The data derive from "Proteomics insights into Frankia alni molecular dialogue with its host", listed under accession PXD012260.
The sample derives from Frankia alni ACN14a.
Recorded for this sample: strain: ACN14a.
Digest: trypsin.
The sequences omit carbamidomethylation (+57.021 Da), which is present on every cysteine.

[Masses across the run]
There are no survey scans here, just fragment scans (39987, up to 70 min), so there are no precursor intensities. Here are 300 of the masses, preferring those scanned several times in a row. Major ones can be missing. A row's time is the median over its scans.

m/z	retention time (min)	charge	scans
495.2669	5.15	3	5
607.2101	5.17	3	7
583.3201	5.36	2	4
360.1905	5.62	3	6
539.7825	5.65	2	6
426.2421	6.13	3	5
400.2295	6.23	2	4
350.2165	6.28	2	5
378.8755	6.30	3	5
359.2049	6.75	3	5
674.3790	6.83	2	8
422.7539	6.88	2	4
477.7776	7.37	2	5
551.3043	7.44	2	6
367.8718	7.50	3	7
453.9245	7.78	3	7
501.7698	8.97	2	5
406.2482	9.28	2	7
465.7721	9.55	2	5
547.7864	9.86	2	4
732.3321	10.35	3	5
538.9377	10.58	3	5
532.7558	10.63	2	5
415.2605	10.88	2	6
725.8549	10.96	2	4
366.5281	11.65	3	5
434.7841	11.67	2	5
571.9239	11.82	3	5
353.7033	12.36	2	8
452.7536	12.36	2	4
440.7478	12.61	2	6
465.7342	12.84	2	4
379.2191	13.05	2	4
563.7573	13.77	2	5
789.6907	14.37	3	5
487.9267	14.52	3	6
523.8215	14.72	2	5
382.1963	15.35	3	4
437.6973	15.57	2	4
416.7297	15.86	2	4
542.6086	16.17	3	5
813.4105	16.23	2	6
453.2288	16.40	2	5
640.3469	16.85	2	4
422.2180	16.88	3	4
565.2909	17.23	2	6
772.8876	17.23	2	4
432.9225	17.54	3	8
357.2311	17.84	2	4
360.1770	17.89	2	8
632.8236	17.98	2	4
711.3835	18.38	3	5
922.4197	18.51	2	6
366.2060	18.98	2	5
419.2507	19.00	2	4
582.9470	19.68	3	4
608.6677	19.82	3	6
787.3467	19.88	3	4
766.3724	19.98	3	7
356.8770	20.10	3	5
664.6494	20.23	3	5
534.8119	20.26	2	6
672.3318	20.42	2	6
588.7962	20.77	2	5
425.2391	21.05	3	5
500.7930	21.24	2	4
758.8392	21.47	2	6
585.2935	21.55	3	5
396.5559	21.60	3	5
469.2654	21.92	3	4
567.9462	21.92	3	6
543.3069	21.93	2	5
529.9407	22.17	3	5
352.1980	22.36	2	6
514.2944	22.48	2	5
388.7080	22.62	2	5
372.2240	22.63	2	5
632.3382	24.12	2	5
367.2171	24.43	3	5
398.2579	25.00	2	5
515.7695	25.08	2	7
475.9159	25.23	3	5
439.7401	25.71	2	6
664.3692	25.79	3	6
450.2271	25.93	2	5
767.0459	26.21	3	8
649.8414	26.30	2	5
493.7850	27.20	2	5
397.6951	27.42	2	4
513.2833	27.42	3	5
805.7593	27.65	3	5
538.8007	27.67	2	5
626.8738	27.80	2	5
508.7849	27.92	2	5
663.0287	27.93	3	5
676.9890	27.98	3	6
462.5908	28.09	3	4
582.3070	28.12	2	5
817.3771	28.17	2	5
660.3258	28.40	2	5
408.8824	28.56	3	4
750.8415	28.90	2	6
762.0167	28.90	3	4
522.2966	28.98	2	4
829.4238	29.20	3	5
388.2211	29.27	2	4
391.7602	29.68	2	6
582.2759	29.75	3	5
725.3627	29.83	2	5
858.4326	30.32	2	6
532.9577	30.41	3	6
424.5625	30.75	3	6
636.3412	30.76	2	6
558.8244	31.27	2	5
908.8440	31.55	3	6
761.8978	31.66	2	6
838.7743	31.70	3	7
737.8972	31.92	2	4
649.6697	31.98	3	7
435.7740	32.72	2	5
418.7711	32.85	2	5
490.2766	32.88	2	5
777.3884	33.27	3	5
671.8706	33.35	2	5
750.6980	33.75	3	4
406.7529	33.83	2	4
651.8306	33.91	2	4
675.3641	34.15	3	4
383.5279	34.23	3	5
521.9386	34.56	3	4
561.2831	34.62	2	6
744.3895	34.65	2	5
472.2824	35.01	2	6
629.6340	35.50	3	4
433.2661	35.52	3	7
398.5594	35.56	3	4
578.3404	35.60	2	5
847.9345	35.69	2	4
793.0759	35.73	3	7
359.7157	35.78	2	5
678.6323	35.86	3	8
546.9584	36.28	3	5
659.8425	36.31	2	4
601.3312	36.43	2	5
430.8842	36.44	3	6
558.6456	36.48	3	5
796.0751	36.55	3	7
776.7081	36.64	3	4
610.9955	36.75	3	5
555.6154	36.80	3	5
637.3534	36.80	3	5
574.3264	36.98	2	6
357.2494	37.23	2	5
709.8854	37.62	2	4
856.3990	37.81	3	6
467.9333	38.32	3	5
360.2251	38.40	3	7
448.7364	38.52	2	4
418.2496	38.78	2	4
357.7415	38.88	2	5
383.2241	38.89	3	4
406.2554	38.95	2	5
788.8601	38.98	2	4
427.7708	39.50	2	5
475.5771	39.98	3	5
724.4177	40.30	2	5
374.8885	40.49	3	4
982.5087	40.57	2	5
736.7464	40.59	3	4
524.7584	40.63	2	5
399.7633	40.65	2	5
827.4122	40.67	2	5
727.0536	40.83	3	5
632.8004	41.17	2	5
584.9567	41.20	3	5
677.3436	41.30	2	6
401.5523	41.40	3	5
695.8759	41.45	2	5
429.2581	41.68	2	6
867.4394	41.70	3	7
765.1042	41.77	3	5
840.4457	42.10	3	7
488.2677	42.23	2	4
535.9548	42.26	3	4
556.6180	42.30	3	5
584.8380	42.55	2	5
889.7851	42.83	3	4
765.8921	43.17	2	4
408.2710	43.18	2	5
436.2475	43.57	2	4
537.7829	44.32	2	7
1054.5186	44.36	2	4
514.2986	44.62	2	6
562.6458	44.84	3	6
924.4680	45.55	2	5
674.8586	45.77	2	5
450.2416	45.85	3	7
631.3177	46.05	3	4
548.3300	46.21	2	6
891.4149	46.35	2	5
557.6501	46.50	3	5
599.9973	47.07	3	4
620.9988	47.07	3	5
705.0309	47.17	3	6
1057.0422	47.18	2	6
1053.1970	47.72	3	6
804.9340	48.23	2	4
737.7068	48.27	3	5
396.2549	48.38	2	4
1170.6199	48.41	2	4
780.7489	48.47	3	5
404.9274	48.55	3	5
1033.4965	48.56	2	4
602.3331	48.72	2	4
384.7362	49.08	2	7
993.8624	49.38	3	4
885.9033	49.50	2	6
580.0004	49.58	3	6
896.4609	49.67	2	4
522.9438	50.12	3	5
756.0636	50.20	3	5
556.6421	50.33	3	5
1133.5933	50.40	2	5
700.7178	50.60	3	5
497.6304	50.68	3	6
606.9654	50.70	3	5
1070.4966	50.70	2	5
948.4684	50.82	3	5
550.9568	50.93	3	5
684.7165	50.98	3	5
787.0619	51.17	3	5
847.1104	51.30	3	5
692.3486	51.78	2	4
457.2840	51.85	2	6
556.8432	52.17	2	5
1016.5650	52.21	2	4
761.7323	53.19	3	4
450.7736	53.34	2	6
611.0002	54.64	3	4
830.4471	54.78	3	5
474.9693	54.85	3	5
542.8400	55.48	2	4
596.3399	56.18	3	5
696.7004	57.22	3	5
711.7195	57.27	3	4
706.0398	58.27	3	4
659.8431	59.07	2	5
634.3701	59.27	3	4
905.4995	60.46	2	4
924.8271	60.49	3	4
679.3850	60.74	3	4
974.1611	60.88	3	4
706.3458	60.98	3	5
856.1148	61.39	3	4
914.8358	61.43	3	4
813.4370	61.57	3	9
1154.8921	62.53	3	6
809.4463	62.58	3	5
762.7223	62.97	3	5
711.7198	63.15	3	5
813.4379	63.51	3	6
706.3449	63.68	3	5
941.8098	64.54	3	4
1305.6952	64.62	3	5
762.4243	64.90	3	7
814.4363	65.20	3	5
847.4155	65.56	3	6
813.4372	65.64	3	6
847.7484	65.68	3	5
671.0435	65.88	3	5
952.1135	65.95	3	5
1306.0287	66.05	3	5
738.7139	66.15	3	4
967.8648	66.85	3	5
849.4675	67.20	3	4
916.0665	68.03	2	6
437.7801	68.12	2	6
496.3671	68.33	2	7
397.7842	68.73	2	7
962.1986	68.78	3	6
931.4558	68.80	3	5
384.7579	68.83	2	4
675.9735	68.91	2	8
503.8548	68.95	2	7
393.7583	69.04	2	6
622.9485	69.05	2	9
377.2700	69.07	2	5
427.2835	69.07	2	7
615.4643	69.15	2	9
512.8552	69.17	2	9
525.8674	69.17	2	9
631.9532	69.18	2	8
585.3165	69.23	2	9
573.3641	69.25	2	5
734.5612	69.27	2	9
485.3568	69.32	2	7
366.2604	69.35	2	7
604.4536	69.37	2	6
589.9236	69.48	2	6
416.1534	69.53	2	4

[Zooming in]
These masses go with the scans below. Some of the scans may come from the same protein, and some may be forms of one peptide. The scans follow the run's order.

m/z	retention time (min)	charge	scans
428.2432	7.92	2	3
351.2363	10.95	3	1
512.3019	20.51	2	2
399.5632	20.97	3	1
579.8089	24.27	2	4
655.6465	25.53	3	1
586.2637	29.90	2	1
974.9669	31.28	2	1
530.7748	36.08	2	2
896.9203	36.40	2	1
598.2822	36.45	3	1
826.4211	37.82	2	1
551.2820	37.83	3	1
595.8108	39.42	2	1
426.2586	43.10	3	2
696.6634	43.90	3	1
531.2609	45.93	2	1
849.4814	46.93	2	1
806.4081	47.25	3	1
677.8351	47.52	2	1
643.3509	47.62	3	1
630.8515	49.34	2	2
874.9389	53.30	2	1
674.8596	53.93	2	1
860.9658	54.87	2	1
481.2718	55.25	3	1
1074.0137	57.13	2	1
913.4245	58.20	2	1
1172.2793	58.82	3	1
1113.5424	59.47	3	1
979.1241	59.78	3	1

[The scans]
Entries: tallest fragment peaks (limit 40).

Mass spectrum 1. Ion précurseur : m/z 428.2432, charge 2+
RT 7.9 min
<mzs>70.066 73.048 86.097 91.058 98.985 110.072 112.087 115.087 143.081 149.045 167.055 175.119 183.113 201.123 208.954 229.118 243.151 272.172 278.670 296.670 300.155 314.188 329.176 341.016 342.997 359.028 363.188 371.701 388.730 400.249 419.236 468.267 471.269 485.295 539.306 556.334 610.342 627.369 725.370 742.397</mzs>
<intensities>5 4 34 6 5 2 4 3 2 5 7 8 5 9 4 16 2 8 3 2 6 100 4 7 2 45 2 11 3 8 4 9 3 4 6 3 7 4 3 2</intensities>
Fragment assignments:
y6^2 314.188
L/I immonium 86.097
b2 229.118
y7^2 371.701
y4-17 468.267
a2 201.123
y2 272.172
y1 175.119
y6-17 610.342
b3 300.155
y5-17 539.306
P immonium 70.066
p-18^2 419.236
y4 485.295
R-17 immonium 112.087
y6 627.369
internal AA-28 115.087
y5 556.334
y7-17 725.370
y5^2 278.670
internal AA 143.081
y7-17^2 363.188
y7 742.397
y4^2 243.151
Proposed peptide: LDAAGRPR
Reliability: 99%

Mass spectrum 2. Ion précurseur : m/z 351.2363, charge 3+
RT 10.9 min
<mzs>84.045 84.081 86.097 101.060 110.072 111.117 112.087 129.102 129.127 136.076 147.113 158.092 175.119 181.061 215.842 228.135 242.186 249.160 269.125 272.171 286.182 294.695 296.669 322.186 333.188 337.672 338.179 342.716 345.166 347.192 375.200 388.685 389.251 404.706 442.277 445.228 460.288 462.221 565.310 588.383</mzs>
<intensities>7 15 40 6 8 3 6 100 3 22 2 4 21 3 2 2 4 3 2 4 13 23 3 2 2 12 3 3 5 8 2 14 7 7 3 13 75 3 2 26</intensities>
Fragment assignments: nothing assigned
Proposed peptide: unknown

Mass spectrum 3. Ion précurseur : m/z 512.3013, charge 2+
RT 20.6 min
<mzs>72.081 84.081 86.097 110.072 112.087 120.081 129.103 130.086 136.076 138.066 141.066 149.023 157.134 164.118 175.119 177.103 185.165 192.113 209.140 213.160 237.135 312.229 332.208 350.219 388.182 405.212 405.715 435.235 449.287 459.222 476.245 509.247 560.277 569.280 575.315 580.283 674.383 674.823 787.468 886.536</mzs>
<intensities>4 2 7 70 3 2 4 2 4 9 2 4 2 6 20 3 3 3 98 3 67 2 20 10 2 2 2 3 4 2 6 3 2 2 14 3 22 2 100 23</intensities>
Fragment assignments:
y7 787.468
a2 209.140
H immonium 110.072
b2 237.135
y8 886.536
y6 674.383
b3-18 332.208
y1 175.119
y5 575.315
b3 350.219
L/I immonium 86.097
y4 476.245
V immonium 72.081
b4 449.287
internal VL 213.160
R-17 immonium 112.087
internal VL-28 185.165
y4-17 459.222
y3 405.212
y3-17 388.182
internal VLV 312.229
Proposed peptide: HVLVVATER
Reliability: 99%

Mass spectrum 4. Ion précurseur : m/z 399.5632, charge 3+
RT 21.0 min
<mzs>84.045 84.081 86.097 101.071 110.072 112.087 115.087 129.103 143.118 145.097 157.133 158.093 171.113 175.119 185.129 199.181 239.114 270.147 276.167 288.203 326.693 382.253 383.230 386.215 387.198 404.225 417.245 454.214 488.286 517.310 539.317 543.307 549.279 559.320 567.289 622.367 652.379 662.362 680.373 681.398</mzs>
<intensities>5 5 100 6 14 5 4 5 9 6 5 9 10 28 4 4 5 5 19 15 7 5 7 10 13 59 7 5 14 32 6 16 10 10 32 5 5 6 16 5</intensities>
Fragment assignments:
L/I immonium 86.097
y3 404.225
b6 567.289
y4 517.310
y1 175.119
y2 276.167
b7 680.373
H immonium 110.072
y3-17 387.198
b6-18 549.279
y3-18 386.215
y1-17 158.093
Q immonium 101.071
b7-18 662.362
Q-17 immonium 84.045
internal TH 239.114
internal AL-28 157.133
a7 652.379
R-17 immonium 112.087
internal AL 185.129
Proposed peptide: LTHSGALLQTR
Reliability: 99%

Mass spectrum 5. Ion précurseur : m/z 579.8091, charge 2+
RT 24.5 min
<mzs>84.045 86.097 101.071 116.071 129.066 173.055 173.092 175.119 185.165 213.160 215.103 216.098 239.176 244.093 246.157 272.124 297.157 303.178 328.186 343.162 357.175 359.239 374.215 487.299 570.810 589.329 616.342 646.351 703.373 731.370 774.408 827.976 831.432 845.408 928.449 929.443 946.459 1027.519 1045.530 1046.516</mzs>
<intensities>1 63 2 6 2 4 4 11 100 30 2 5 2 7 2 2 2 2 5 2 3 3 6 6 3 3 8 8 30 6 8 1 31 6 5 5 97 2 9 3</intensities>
Fragment assignments:
a2 185.165
y8 946.459
L/I immonium 86.097
b2 213.160
y1 175.119
y9 1045.530
y5 616.342
y6 731.370
y3 374.215
y7 845.408
y4 487.299
internal TN 216.098
y8-18 928.449
p-18^2 570.810
y2 303.178
Q immonium 101.071
y9-18 1027.519
E-18 immonium 84.045
Proposed peptide: LVTNDEIAQR
Reliability: 99%

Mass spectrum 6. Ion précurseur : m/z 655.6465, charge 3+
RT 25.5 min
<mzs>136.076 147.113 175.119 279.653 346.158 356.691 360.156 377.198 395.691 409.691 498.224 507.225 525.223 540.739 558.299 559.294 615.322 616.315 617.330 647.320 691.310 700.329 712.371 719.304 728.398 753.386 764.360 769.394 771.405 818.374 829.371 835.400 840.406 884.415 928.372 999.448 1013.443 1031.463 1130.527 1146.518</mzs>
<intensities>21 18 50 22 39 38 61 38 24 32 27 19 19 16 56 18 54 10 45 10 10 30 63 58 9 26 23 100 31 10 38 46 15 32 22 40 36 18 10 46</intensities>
Fragment assignments:
y9 835.400
y7 617.330
b7 829.371
b9-18 1013.443
y9-17^2 409.691
y9-64 771.405
b6 700.329
y8 764.360
b9-18^2 507.225
b9 1031.463
y1 147.113
y9-17 818.374
b10 1130.527
Proposed peptide: RVADEEETTVAM[+15.9949]GAAAAEK
Reliability: 90%
Probably co-isolated: CGGHLGHVFDDGPGPTGQR, 3+, precursor 655.30. Ions: y1 175.119, b5 525.223, y5 558.299, y6 615.322, y7 712.371, b7 719.304, y8 769.394, y10 999.448, y11 1146.518

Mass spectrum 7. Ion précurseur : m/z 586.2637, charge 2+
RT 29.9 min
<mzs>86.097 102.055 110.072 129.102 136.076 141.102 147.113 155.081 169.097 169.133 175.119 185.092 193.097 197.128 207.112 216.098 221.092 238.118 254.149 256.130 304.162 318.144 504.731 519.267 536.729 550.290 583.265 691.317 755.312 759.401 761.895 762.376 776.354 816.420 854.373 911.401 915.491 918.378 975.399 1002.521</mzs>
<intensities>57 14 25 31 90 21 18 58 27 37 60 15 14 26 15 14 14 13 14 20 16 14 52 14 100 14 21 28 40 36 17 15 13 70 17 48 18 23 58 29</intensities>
Fragment assignments:
y9^2 536.729
Y immonium 136.076
y1 175.119
y8 975.399
y9-64^2 504.731
y8-64 911.401
y6 755.312
a2 169.133
y6-64 691.317
b2 197.128
y7 918.378
y4 583.265
y7-64 854.373
internal PGY 318.144
y4-64 519.267
b3 254.149
Proposed peptide: VPGYGDNM[+15.9949]FR
Reliability: 99%

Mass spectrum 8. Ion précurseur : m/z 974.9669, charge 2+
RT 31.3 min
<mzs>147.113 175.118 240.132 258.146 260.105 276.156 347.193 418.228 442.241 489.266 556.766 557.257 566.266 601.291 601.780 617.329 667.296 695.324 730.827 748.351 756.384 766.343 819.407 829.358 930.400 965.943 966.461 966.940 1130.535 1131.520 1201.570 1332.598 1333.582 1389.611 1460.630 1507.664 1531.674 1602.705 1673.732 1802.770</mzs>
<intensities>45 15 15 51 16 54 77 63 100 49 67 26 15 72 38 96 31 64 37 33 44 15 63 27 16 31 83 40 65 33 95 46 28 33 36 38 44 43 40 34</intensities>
Relative to scan 6, this peptide measures about 16.00 Da lighter. Shared peaks include that scan's b7, b10, y1 and y7. Shifted by that mass: that scan's y8 to 748.351, y9 to 819.407.
Fragment assignments:
b4 442.241
y7 617.329
b11 1201.570
p-17^2 966.461
y3 347.193
b11^2 601.291
b10-18^2 556.766
b10 1130.535
b13^2 695.324
y4 418.228
y9 819.407
y2 276.156
y2-18 258.146
y5 489.266
b12 1332.598
y1 147.113
b14^2 730.827
y8 748.351
b13 1389.611
p-18^2 965.943
b7 829.358
b10-17^2 557.257
internal AMG 260.105
b8 930.400
b15^2 766.343
Proposed peptide: RVADEEETTVAMGAAAAEK
Reliability: 99%

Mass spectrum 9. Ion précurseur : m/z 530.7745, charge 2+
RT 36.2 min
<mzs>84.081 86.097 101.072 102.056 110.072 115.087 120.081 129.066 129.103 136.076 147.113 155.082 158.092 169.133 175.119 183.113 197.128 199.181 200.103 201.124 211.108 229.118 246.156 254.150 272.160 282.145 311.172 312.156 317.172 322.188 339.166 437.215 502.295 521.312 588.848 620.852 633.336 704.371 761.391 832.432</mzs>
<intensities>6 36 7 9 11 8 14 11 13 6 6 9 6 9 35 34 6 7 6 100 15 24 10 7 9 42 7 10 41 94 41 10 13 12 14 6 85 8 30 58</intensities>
Fragment assignments:
a2 201.124
y2 322.188
y5 633.336
y8 832.432
b3-18 282.145
y5^2 317.172
b4-18 339.166
y1 175.119
y7 761.391
b2 229.118
b2-18 211.108
F immonium 120.081
internal AG 129.066
y3 437.215
internal PVD 312.156
a3 272.160
internal PV-28 169.133
a1 102.056
y6 704.371
internal AG-28 101.072
y1-17 158.092
internal AGA 200.103
internal PV 197.128
Proposed peptide: EVAGAPVDFR
Reliability: 99%

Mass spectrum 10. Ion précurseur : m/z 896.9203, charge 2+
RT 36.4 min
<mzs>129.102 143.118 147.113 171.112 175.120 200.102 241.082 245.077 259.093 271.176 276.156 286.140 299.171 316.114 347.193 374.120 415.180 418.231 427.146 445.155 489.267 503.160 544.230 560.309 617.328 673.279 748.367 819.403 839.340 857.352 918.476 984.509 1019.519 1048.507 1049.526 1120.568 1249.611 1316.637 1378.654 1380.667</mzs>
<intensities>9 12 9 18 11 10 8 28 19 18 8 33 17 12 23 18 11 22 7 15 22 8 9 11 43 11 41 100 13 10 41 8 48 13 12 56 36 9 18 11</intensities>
Compared with scan 8, this peptide measures about 156.09 Da lighter. Recurring here: scan 8's y1, y2, y3, y4, y5, y7, y8 and y9. Shifted by that mass: that scan's b4 to 286.140 (b3 here).
Fragment assignments:
y9 819.403
y12 1120.568
y11 1019.519
y7 617.328
y8 748.367
y10 918.476
y13 1249.611
b3 286.140
internal DE 245.077
y3 347.193
y4 418.231
y5 489.267
internal EE 259.093
y14 1378.654
internal DEE 374.120
b2 171.112
internal ADEE 445.155
internal ADE 316.114
a2 143.118
b4 415.180
y6 560.309
internal GAA 200.102
b8-18 857.352
b5 544.230
y1 147.113
y1-18 129.102
internal DEEE 503.160
internal EE-18 241.082
y2 276.156
Proposed peptide: VADEEETTVAMGAAAAEK
Reliability: 99%

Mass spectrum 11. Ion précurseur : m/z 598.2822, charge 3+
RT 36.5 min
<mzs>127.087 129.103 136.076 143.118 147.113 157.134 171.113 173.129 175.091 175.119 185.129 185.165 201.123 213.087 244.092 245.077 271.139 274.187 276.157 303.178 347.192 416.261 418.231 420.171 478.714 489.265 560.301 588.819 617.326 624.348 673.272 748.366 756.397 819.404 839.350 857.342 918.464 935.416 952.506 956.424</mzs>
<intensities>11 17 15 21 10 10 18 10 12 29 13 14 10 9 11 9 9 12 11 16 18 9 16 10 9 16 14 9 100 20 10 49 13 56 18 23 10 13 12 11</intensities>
Same neutral mass as scan 10, at another charge and at about the same time. The peaks in common include scan 10's y3, y4, y5, y6, y7, y8, y9 and y10.
Fragment assignments:
y7 617.326
y9 819.404
y8 748.366
a2 143.118
b2 171.113
y3 347.192
y1-18 129.103
y5 489.265
y4 418.231
y6 560.301
b9-18 956.424
y2 276.157
y10 918.464
y1 147.113
internal TV-28 173.129
internal TV 201.123
b6 673.272
internal DE 245.077
internal GAAA 271.139
Proposed peptide: VADEEETTVAMGAAAAEK
Reliability: 99%

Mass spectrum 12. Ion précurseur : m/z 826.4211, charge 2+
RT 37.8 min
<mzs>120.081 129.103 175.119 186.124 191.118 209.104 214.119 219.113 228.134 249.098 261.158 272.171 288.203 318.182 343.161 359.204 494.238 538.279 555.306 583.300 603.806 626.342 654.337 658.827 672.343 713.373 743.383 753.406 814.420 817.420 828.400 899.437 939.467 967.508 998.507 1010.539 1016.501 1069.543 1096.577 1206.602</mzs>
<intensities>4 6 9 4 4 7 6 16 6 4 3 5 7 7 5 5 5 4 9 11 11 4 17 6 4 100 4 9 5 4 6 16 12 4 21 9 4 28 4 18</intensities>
Fragment assignments:
y6 713.373
y10 1069.543
y9 998.507
y11 1206.602
b6 654.337
b2 219.113
y8 899.437
b9 939.467
b5 583.300
y11^2 603.806
y1 175.119
b7 753.406
a5 555.306
internal HA 209.104
b3 318.182
y7 828.400
y12-18^2 658.827
internal VQ 228.134
y3 359.204
y2 272.171
a6 626.342
F immonium 120.081
a2 191.118
p-18^2 817.420
Proposed peptide: FAVQHAVADPAWSPR
Reliability: 99%

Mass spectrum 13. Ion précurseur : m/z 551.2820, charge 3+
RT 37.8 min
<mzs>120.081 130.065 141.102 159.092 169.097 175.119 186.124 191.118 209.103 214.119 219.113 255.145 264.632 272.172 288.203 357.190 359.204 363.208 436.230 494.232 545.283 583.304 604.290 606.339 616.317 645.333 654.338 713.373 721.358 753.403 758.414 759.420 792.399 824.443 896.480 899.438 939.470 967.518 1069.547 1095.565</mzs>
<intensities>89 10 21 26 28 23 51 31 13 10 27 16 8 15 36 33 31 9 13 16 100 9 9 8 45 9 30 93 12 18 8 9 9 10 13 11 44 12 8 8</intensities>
Same neutral mass as scan 12, at another charge and at about the same time. Recurring here: that scan's b7, b9, y1, y2, y3, y6, y8 and y10.
Fragment assignments:
y4 545.283
y6 713.373
F immonium 120.081
y5 616.317
b9 939.470
y6^2 357.190
a2 191.118
y3 359.204
b6 654.338
internal PA 169.097
b2 219.113
W immonium 159.092
y1 175.119
internal PA-28 141.102
b7 753.403
y2-17 255.145
y2 272.172
internal HA 209.103
internal AVQH 436.230
y8 899.438
b8 824.443
b5 583.304
y4-17^2 264.632
y10 1069.547
Proposed peptide: FAVQHAVADPAWSPR
Reliability: 99%

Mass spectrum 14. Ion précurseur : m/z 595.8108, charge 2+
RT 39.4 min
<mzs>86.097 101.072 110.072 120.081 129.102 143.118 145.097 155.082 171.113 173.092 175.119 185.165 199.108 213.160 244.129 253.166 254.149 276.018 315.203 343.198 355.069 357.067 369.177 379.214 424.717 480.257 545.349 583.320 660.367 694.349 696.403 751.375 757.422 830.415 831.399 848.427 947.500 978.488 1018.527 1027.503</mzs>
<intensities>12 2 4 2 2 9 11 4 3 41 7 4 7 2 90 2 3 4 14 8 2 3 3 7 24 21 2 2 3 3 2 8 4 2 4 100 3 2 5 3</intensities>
Fragment assignments:
y8 848.427
b3 244.129
b2 173.092
y8^2 424.717
y4 480.257
a4 315.203
a2 145.097
internal AV-28 143.118
y7 751.375
b4 343.198
y1 175.119
y10 1018.527
y8-17 831.399
b2-18 155.082
y9 947.500
internal AV 171.113
internal VPG 254.149
internal PGVD 369.177
y6 694.349
F immonium 120.081
y8-18 830.415
Proposed peptide: TAAVPGVDGFTR
Reliability: 99%

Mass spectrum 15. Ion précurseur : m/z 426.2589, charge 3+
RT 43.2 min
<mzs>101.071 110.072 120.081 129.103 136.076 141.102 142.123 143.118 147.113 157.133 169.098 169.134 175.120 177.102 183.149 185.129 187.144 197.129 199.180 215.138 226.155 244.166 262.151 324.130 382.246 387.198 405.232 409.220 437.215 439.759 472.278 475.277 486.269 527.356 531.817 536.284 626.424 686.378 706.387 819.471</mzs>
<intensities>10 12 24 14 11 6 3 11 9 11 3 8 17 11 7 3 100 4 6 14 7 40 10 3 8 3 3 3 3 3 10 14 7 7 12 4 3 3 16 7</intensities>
Fragment assignments:
a2 187.144
y2 244.166
y9^2 475.277
b2 215.138
y1-18 129.103
H immonium 110.072
y10^2 531.817
internal IA-28 157.133
y1 147.113
y7^2 382.246
y5 527.356
y2-18 226.155
b2-18 197.129
internal IA 185.129
y6 626.424
internal IADH 437.215
y8^2 439.759
internal ADH 324.130
Proposed peptide: TIIADHVLGLPK
Reliability: 99%

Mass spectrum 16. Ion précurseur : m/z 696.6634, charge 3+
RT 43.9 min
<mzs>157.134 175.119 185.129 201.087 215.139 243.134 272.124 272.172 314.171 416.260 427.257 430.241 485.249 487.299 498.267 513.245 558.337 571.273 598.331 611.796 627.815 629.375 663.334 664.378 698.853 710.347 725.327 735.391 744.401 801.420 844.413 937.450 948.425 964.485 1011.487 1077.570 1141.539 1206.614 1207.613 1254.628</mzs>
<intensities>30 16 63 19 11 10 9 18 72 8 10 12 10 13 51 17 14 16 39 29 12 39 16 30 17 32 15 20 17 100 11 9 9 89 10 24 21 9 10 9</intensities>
Fragment assignments:
y6 598.331
y11 1141.539
y7 735.391
y14^2 698.853
y1 175.119
y11^2 571.273
y13^2 663.334
y4 430.241
y12^2 627.815
y17^2 844.413
b3 272.124
y9 937.450
b20-18^2 948.425
y12 1254.628
Proposed peptide: AAEESGFAALGFSDHPAPSAR
Reliability: 99%
Probably co-isolated: LAELYGDAAAAGIR, 2+, precursor 695.87. Ions: b2 185.129, b3 314.171, y4 416.260, b4 427.257, y5 487.299, y6 558.337, y7 629.375, y8 744.401, y9 801.420, y10 964.485, y11 1077.570, y12 1206.614

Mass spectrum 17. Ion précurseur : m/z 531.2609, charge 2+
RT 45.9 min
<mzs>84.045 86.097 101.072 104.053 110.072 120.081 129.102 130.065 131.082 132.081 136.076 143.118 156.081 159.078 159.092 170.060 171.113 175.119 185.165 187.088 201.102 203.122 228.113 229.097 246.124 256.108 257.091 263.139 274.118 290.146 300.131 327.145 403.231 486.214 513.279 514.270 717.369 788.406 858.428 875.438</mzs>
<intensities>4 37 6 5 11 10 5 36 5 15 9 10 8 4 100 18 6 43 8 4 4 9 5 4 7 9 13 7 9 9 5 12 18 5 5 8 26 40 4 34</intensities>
Fragment assignments:
W immonium 159.092
y1 175.119
y6 788.406
L/I immonium 86.097
y7 875.438
y5 717.369
y3 403.231
b3-18 327.145
b2-18 256.108
b2 274.118
y2 290.146
a2 246.124
Q immonium 101.072
internal SA-28 131.082
y4-18 513.279
internal SA 159.078
Q-17 immonium 84.045
Proposed peptide: WSAWQLDR
Reliability: 99%

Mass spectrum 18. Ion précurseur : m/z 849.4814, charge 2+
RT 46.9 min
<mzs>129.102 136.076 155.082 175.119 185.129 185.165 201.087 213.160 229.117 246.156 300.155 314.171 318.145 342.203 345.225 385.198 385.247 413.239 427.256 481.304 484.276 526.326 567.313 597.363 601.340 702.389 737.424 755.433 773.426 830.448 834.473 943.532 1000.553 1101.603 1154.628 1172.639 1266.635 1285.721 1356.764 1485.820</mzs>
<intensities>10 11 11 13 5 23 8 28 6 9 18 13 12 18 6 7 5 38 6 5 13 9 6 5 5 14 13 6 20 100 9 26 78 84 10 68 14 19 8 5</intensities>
Fragment assignments:
y9 830.448
y12 1101.603
y11 1000.553
y13 1172.639
b4 413.239
b2 213.160
y10 943.532
a2 185.165
y8 773.426
y14 1285.721
b3 342.203
internal VEA 300.155
y7 702.389
b8-18 737.424
internal EAL 314.171
y1 175.119
y13-18 1154.628
y2 246.156
b5 526.326
y15 1356.764
internal EA 201.087
internal VE 229.117
y3 345.225
b8 755.433
y6 601.340
b6 597.363
internal AL 185.129
a4 385.247
Proposed peptide: IVEALATGIGATNAAVAR
Reliability: 99%

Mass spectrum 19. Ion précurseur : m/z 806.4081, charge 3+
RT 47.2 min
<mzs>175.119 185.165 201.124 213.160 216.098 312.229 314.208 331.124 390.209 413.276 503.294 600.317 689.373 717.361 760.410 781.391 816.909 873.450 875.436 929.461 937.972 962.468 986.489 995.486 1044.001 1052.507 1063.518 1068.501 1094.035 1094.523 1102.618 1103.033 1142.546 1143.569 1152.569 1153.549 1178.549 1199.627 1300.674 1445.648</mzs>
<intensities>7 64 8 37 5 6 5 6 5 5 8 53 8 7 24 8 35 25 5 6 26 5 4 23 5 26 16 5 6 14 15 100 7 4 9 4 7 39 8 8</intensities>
Fragment assignments:
y19^2 1103.033
a2 185.165
b2 213.160
y14^2 816.909
y18^2 1052.507
y16^2 937.972
y15^2 873.450
y6 760.410
y17^2 995.486
y9 1063.518
y19-17^2 1094.523
y20^2 1152.569
y13^2 781.391
y4 503.294
y5 689.373
internal VT 201.124
y12^2 717.361
y10 1178.549
y1 175.119
internal TND 331.124
y19-18^2 1094.035
y16-17^2 929.461
b3 314.208
internal TN 216.098
y8 962.468
y18-17^2 1044.001
y3 390.209
y7 875.436
y20-18^2 1143.569
y17-18^2 986.489
Proposed peptide: LVTNDEIAQRVDTSDAWIQSR
Reliability: 99%

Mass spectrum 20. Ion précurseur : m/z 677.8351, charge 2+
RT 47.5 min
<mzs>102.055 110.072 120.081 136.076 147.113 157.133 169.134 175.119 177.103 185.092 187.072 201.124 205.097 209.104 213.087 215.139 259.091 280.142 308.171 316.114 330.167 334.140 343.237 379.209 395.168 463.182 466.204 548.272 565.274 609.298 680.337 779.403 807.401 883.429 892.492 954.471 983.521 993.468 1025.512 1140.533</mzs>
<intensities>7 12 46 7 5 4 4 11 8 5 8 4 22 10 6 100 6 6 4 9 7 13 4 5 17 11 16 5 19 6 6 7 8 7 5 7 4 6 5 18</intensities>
Fragment assignments:
y2 215.139
F immonium 120.081
b2 205.097
b11 1140.533
internal HAAD 395.168
b3 334.140
H immonium 110.072
b4 463.182
internal AH 209.104
internal GEE 316.114
internal GE 187.072
a2 177.103
E immonium 102.055
b8 883.429
y8 779.403
b9 954.471
y3 330.167
internal DP 213.087
internal EE 259.091
internal AHA 280.142
y6 609.298
y7 680.337
b10 1025.512
internal VAHA 379.209
internal DP-28 185.092
y9 892.492
internal VAH 308.171
Proposed peptide: FGEEIVAHAADPV
Reliability: 99%

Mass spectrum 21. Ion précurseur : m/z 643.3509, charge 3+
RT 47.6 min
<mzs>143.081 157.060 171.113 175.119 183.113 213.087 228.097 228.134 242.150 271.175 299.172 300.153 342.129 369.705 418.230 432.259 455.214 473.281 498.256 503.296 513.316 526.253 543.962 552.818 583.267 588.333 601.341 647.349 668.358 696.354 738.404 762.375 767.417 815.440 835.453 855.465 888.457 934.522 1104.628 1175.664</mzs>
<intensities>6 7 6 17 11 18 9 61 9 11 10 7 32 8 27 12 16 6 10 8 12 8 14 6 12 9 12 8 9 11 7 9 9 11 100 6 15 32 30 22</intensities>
Fragment assignments:
y7 835.453
b3 228.134
y8 934.522
internal PDE 342.129
y10 1104.628
y7^2 418.230
y11 1175.664
internal PD 213.087
y1 175.119
internal PDEL 455.214
y5 601.341
y2-17 271.175
y15^2 815.440
b4 299.172
y11^2 588.333
internal LAG 242.150
y6^2 369.705
internal PDELA 526.253
y6 738.404
y10^2 552.818
y4 473.281
internal VA 171.113
Proposed peptide: AGVAPDELAGIVPHQANLR
Reliability: 99%

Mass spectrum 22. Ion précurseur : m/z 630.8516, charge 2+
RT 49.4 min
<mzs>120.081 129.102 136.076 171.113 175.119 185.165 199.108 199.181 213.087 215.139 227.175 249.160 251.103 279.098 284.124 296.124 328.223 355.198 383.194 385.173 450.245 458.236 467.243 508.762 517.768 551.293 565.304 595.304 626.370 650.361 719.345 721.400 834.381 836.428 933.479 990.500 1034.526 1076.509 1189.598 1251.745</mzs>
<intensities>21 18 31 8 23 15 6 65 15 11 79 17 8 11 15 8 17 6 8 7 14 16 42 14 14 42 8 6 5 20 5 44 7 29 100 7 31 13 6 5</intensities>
Fragment assignments:
y9 933.479
b2 227.175
a2 199.181
y7 721.400
y5 551.293
y9^2 467.243
y10 1034.526
y8 836.428
y1 175.119
F immonium 120.081
y6 650.361
b3 328.223
y9-18^2 458.236
internal PD 213.087
internal PDA 284.124
y10^2 517.768
y10-18^2 508.762
y4 450.245
internal LT 215.139
internal AV 171.113
y11-18^2 565.304
internal PDAV 383.194
internal TPDA 385.173
internal TP 199.108
Proposed peptide: ILTPDAVTGFAR
Reliability: 99%

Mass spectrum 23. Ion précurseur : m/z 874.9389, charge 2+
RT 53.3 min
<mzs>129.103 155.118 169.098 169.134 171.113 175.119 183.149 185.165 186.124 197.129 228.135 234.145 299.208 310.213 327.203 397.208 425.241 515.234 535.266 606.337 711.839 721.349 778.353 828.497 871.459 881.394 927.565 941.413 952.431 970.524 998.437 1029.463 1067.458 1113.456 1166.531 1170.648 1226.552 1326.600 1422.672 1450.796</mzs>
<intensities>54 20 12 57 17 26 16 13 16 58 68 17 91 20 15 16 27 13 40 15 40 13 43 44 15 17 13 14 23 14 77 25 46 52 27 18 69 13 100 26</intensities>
Fragment assignments:
y14 1422.672
y10 998.437
y12 1226.552
b3 228.135
internal VP 197.129
internal VP-28 169.134
y11 1113.456
y8 778.353
y14^2 711.839
y5 535.266
internal PVLD 425.241
y1 175.119
internal PVL 310.213
b2 171.113
b4 327.203
y9 941.413
Proposed peptide: IGGVPVLDGYGADAMASR
Reliability: 99%
Probably co-isolated: KVAPAAQLVLFDVYSK, 2+, precursor 875.00. Ions: y2 234.145, b3 299.208, y3 397.208, y7 871.459, y8 970.524, y13 1450.796

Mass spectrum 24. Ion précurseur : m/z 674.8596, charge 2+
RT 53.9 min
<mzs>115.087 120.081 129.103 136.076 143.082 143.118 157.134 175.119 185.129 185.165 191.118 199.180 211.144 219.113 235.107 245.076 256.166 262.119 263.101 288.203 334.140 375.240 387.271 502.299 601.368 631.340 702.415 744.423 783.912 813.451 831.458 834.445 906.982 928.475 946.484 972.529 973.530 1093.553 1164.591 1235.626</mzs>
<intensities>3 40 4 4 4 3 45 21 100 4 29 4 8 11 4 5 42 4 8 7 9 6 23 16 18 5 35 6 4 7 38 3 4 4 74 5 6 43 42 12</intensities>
Fragment assignments:
b2 185.129
y8 946.484
a2 157.134
y9 1093.553
y10 1164.591
b3 256.166
F immonium 120.081
y7 831.458
y6 702.415
internal AF-28 191.118
y3 387.271
y1 175.119
y5 601.368
y4 502.299
y11 1235.626
internal AF 219.113
internal AFD 334.140
internal FD 263.101
y2 288.203
y7-18 813.451
internal DE 245.076
internal AA 143.082
y8-18 928.475
internal FD-28 235.107
internal AA-28 115.087
Proposed peptide: LAAFDETVDVLR
Reliability: 99%

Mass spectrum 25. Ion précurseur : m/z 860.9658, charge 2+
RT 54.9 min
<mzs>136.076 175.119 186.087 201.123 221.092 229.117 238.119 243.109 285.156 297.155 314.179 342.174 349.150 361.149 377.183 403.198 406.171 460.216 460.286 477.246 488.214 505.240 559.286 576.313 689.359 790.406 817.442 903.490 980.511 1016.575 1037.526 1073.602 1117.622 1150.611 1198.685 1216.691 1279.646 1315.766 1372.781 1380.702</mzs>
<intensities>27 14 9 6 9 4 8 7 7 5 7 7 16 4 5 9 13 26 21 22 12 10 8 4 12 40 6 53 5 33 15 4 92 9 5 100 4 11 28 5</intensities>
Fragment assignments:
y11 1216.691
y10 1117.622
y8 903.490
y7 790.406
y9 1016.575
y13 1372.781
Y immonium 136.076
a5 477.246
y4 460.286
b3 349.150
y1 175.119
b4 406.171
b5-17 488.214
y6 689.359
y12 1315.766
b5 505.240
internal GQ 186.087
b2 221.092
internal QGV 285.156
internal GQG 243.109
internal VT 201.123
y11-18 1198.685
Proposed peptide: YGQGVVTLLTNDTLAR
Reliability: 99%
Probably co-isolated: EVLTELGYGETEILR, 2+, precursor 861.45. Ions: b2 229.117, y7 817.442, y8 980.511, y9 1037.526, y10 1150.611, y11 1279.646, y12 1380.702

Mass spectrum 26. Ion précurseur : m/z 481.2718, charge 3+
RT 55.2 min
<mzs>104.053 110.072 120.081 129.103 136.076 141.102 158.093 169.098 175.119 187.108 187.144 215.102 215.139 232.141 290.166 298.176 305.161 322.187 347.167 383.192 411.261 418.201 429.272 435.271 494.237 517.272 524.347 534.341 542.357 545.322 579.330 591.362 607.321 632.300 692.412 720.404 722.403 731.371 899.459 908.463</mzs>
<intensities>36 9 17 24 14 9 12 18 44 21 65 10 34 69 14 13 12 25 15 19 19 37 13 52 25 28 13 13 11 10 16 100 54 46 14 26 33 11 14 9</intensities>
Fragment assignments:
y5 591.362
b6 607.321
y3 435.271
y1 175.119
M immonium 104.053
y6 722.403
b7 720.404
y2 322.187
b5 494.237
F immonium 120.081
a6 579.330
a7 692.412
y4 534.341
y2-17 305.161
y1-17 158.093
H immonium 110.072
b9 908.463
Proposed peptide: IADHGLLMGVLFR
Reliability: 99%

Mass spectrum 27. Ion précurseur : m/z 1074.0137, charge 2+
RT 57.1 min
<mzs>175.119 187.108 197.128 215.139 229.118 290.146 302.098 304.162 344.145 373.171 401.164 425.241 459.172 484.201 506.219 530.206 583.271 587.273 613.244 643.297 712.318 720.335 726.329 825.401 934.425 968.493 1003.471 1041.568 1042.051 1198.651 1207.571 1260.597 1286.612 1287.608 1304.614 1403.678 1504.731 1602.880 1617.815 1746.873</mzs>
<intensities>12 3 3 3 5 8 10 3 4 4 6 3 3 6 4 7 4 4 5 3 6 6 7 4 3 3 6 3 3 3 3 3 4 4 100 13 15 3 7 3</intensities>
Fragment assignments:
y11 1304.614
y13 1504.731
y12 1403.678
y1 175.119
b3 302.098
y2 290.146
b7-18 726.329
b5 530.206
y14 1617.815
b4 401.164
internal VE 229.118
y11-18+i 1287.608
y11-18 1286.612
y4 506.219
internal DVE 344.145
a4 373.171
b8-18 825.401
internal VP 197.128
y15 1746.873
y10 1207.571
internal DDVE 459.172
b6 643.297
y7 934.425
internal LT 215.139
Proposed peptide: ADDVELTVPATTWLETDDR
Reliability: 99%

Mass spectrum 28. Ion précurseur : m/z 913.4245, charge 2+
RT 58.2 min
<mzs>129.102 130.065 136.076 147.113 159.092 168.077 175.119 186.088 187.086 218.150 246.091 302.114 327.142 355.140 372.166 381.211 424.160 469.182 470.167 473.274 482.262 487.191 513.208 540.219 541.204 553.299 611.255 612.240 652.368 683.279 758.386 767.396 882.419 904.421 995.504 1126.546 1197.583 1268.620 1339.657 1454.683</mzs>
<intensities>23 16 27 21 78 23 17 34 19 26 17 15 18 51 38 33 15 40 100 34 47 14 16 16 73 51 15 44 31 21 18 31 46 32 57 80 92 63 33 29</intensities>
Fragment assignments:
b4-17 470.167
y11 1197.583
y10 1126.546
W immonium 159.092
b5-17 541.204
y12 1268.620
y9 995.504
y5 553.299
b3-17 355.140
y4 482.262
y8 882.419
b6-17 612.240
b4-18 469.182
b3 372.166
b2 186.088
y3 381.211
y13 1339.657
p-18^2 904.421
y6 652.368
y7 767.396
y14 1454.683
Y immonium 136.076
y2 218.150
b2-18 168.077
y1-18 129.102
y1 147.113
b7-17 683.279
b5-18 540.219
internal WD 302.114
b6-18 611.255
b4 487.191
Proposed peptide: QGWDAAAMLDDVATYAK
Reliability: 99%

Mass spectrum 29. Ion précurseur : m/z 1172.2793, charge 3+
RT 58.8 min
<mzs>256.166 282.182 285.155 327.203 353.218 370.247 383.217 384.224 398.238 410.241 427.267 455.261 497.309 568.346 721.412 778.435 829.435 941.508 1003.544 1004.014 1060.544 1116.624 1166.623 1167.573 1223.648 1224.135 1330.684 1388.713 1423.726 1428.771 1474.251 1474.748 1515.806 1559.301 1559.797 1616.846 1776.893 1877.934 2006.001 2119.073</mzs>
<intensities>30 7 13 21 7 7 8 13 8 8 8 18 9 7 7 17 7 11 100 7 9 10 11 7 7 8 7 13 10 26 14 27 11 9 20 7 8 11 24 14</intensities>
Fragment assignments:
y10 1003.544
b3 256.166
y29^2+i 1474.748
y14 1428.771
y20 2006.001
b4 327.203
y31^2+i 1559.797
b6 455.261
y7 778.435
y21 2119.073
y29^2 1474.251
y15 1515.806
y18 1877.934
y11 1116.624
y28^2 1423.726
y31^2 1559.301
y3 383.217
b5 398.238
internal PQIA 410.241
y17 1776.893
a6 427.267
b7 568.346
y26^2 1330.684
a5 370.247
y16 1616.846
y6 721.412
Proposed peptide: ALAAAGLTADTIDLVIGATCTSPSQIPGAGPQIAHR
Reliability: 99%

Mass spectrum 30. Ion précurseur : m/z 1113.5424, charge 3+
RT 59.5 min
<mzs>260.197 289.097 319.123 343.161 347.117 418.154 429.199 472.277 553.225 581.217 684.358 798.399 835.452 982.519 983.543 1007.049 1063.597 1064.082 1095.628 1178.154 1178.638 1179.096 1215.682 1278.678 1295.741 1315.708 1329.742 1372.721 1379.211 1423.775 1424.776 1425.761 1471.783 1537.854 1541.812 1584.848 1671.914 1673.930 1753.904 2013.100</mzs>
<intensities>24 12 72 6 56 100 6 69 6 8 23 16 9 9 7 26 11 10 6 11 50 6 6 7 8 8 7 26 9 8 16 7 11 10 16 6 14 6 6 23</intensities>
Fragment assignments: nothing assigned
Proposed peptide: unidentified

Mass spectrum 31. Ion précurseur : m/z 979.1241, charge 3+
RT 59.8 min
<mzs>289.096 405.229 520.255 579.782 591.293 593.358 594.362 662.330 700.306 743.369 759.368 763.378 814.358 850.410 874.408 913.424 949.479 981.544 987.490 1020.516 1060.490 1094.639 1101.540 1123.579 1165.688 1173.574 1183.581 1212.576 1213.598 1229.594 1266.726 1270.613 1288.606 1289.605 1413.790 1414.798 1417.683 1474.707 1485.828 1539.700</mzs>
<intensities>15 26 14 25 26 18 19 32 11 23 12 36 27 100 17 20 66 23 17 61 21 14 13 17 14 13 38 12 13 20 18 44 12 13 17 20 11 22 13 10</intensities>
Fragment assignments:
y8 850.410
y9 949.479
y10 1020.516
y12 1270.613
y11 1183.581
y7 763.378
y6 662.330
y3 405.229
y5 591.293
y14 1474.707
b14 1229.594
b10 874.408
b11 987.490
internal GAC 289.096
y4 520.255
b12 1101.540
b14-17 1212.576
y13 1417.683
Proposed peptide: IGAGNAGAFDINGACAGFSYAVSTAADMVR at M+1
Reliability: 99%

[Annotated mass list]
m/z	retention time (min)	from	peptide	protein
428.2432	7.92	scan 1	LDAAGRPR	Dehydrogenase (Q0RJ76)
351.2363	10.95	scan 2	no label	-
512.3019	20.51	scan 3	HVLVVATER	fabH
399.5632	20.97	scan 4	LTHSGALLQTR	Dehydrogenase (Q0RJ76)
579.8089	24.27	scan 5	LVTNDEIAQR	fabH
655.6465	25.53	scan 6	RVADEEETTVAM[+15.9949]GAAAAEK	fabH
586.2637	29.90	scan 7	VPGYGDNM[+15.9949]FR	fabH
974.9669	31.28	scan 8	RVADEEETTVAMGAAAAEK	fabH
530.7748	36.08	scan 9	EVAGAPVDFR	Aldose-1-epimerase (Q0RN20)
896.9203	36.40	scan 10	VADEEETTVAMGAAAAEK	fabH
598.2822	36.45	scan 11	VADEEETTVAMGAAAAEK	fabH
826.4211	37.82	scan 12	FAVQHAVADPAWSPR	Dehydrogenase (Q0RJ76)
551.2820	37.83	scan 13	FAVQHAVADPAWSPR	Dehydrogenase (Q0RJ76)
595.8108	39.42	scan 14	TAAVPGVDGFTR	Dehydrogenase (Q0RJ76)
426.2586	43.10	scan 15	TIIADHVLGLPK	Acyl-CoA dehydrogenase (Q0RK26)
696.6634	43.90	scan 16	AAEESGFAALGFSDHPAPSAR	Dehydrogenase (Q0RJ76)
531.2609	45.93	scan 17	WSAWQLDR	Aldose-1-epimerase (Q0RN20)
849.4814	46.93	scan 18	IVEALATGIGATNAAVAR	fabH
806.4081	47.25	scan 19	LVTNDEIAQRVDTSDAWIQSR	fabH
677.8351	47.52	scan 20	FGEEIVAHAADPV	Dehydrogenase (Q0RJ76)
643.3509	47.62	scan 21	AGVAPDELAGIVPHQANLR	fabH
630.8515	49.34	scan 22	ILTPDAVTGFAR	Dehydrogenase (Q0RJ76)
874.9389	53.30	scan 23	IGGVPVLDGYGADAMASR	Aldose-1-epimerase (Q0RN20)
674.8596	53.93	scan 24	LAAFDETVDVLR	Dehydrogenase (Q0RJ76)
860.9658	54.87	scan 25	YGQGVVTLLTNDTLAR	Dehydrogenase (Q0RJ76)
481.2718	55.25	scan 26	IADHGLLMGVLFR	Acyl-CoA dehydrogenase (Q0RK26)
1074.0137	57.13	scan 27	ADDVELTVPATTWLETDDR	Aldose-1-epimerase (Q0RN20)
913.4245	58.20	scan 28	QGWDAAAMLDDVATYAK	Dehydrogenase (Q0RJ76)
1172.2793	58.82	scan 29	ALAAAGLTADTIDLVIGATCTSPSQIPGAGPQIAHR	fabH
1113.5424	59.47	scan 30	no label	-
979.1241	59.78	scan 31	IGAGNAGAFDINGACAGFSYAVSTAADMVR at M+1	fabH

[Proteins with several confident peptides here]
- Scans 1, 4, 12, 13, 14, 16, 20, 22, 24, 25 and 28: 10 peptides of Dehydrogenase (FRAAL3793, Q0RJ76). These scans cover residues 3-50, 132-143, 151-161, 193-208, 212-223, 232-239, 257-273 and 298-310 of its 310 residues.
- Scans 3, 5, 6, 7, 8, 10, 11, 18, 19, 21, 29 and 31: 10 peptides of 3-oxoacyl-[acyl-carrier-protein] synthase III acetylCoA ACP transacylase (fabH, Q0RE13). These scans cover residues 12-32, 39-123, 129-137, 187-196 and 220-256 of its 307 residues.
- Scans 9, 17, 23 and 27: 4 peptides of Aldose-1-epimerase (FRAAL2426, Q0RN20). These scans cover residues 34-51, 95-102, 173-191 and 199-208 of its 311 residues.
- Scans 15 and 26: 2 peptides of Acyl-CoA dehydrogenase (FRAAL3490, Q0RK26). These scans cover residues 62-74 and 397-408 of its 411 residues.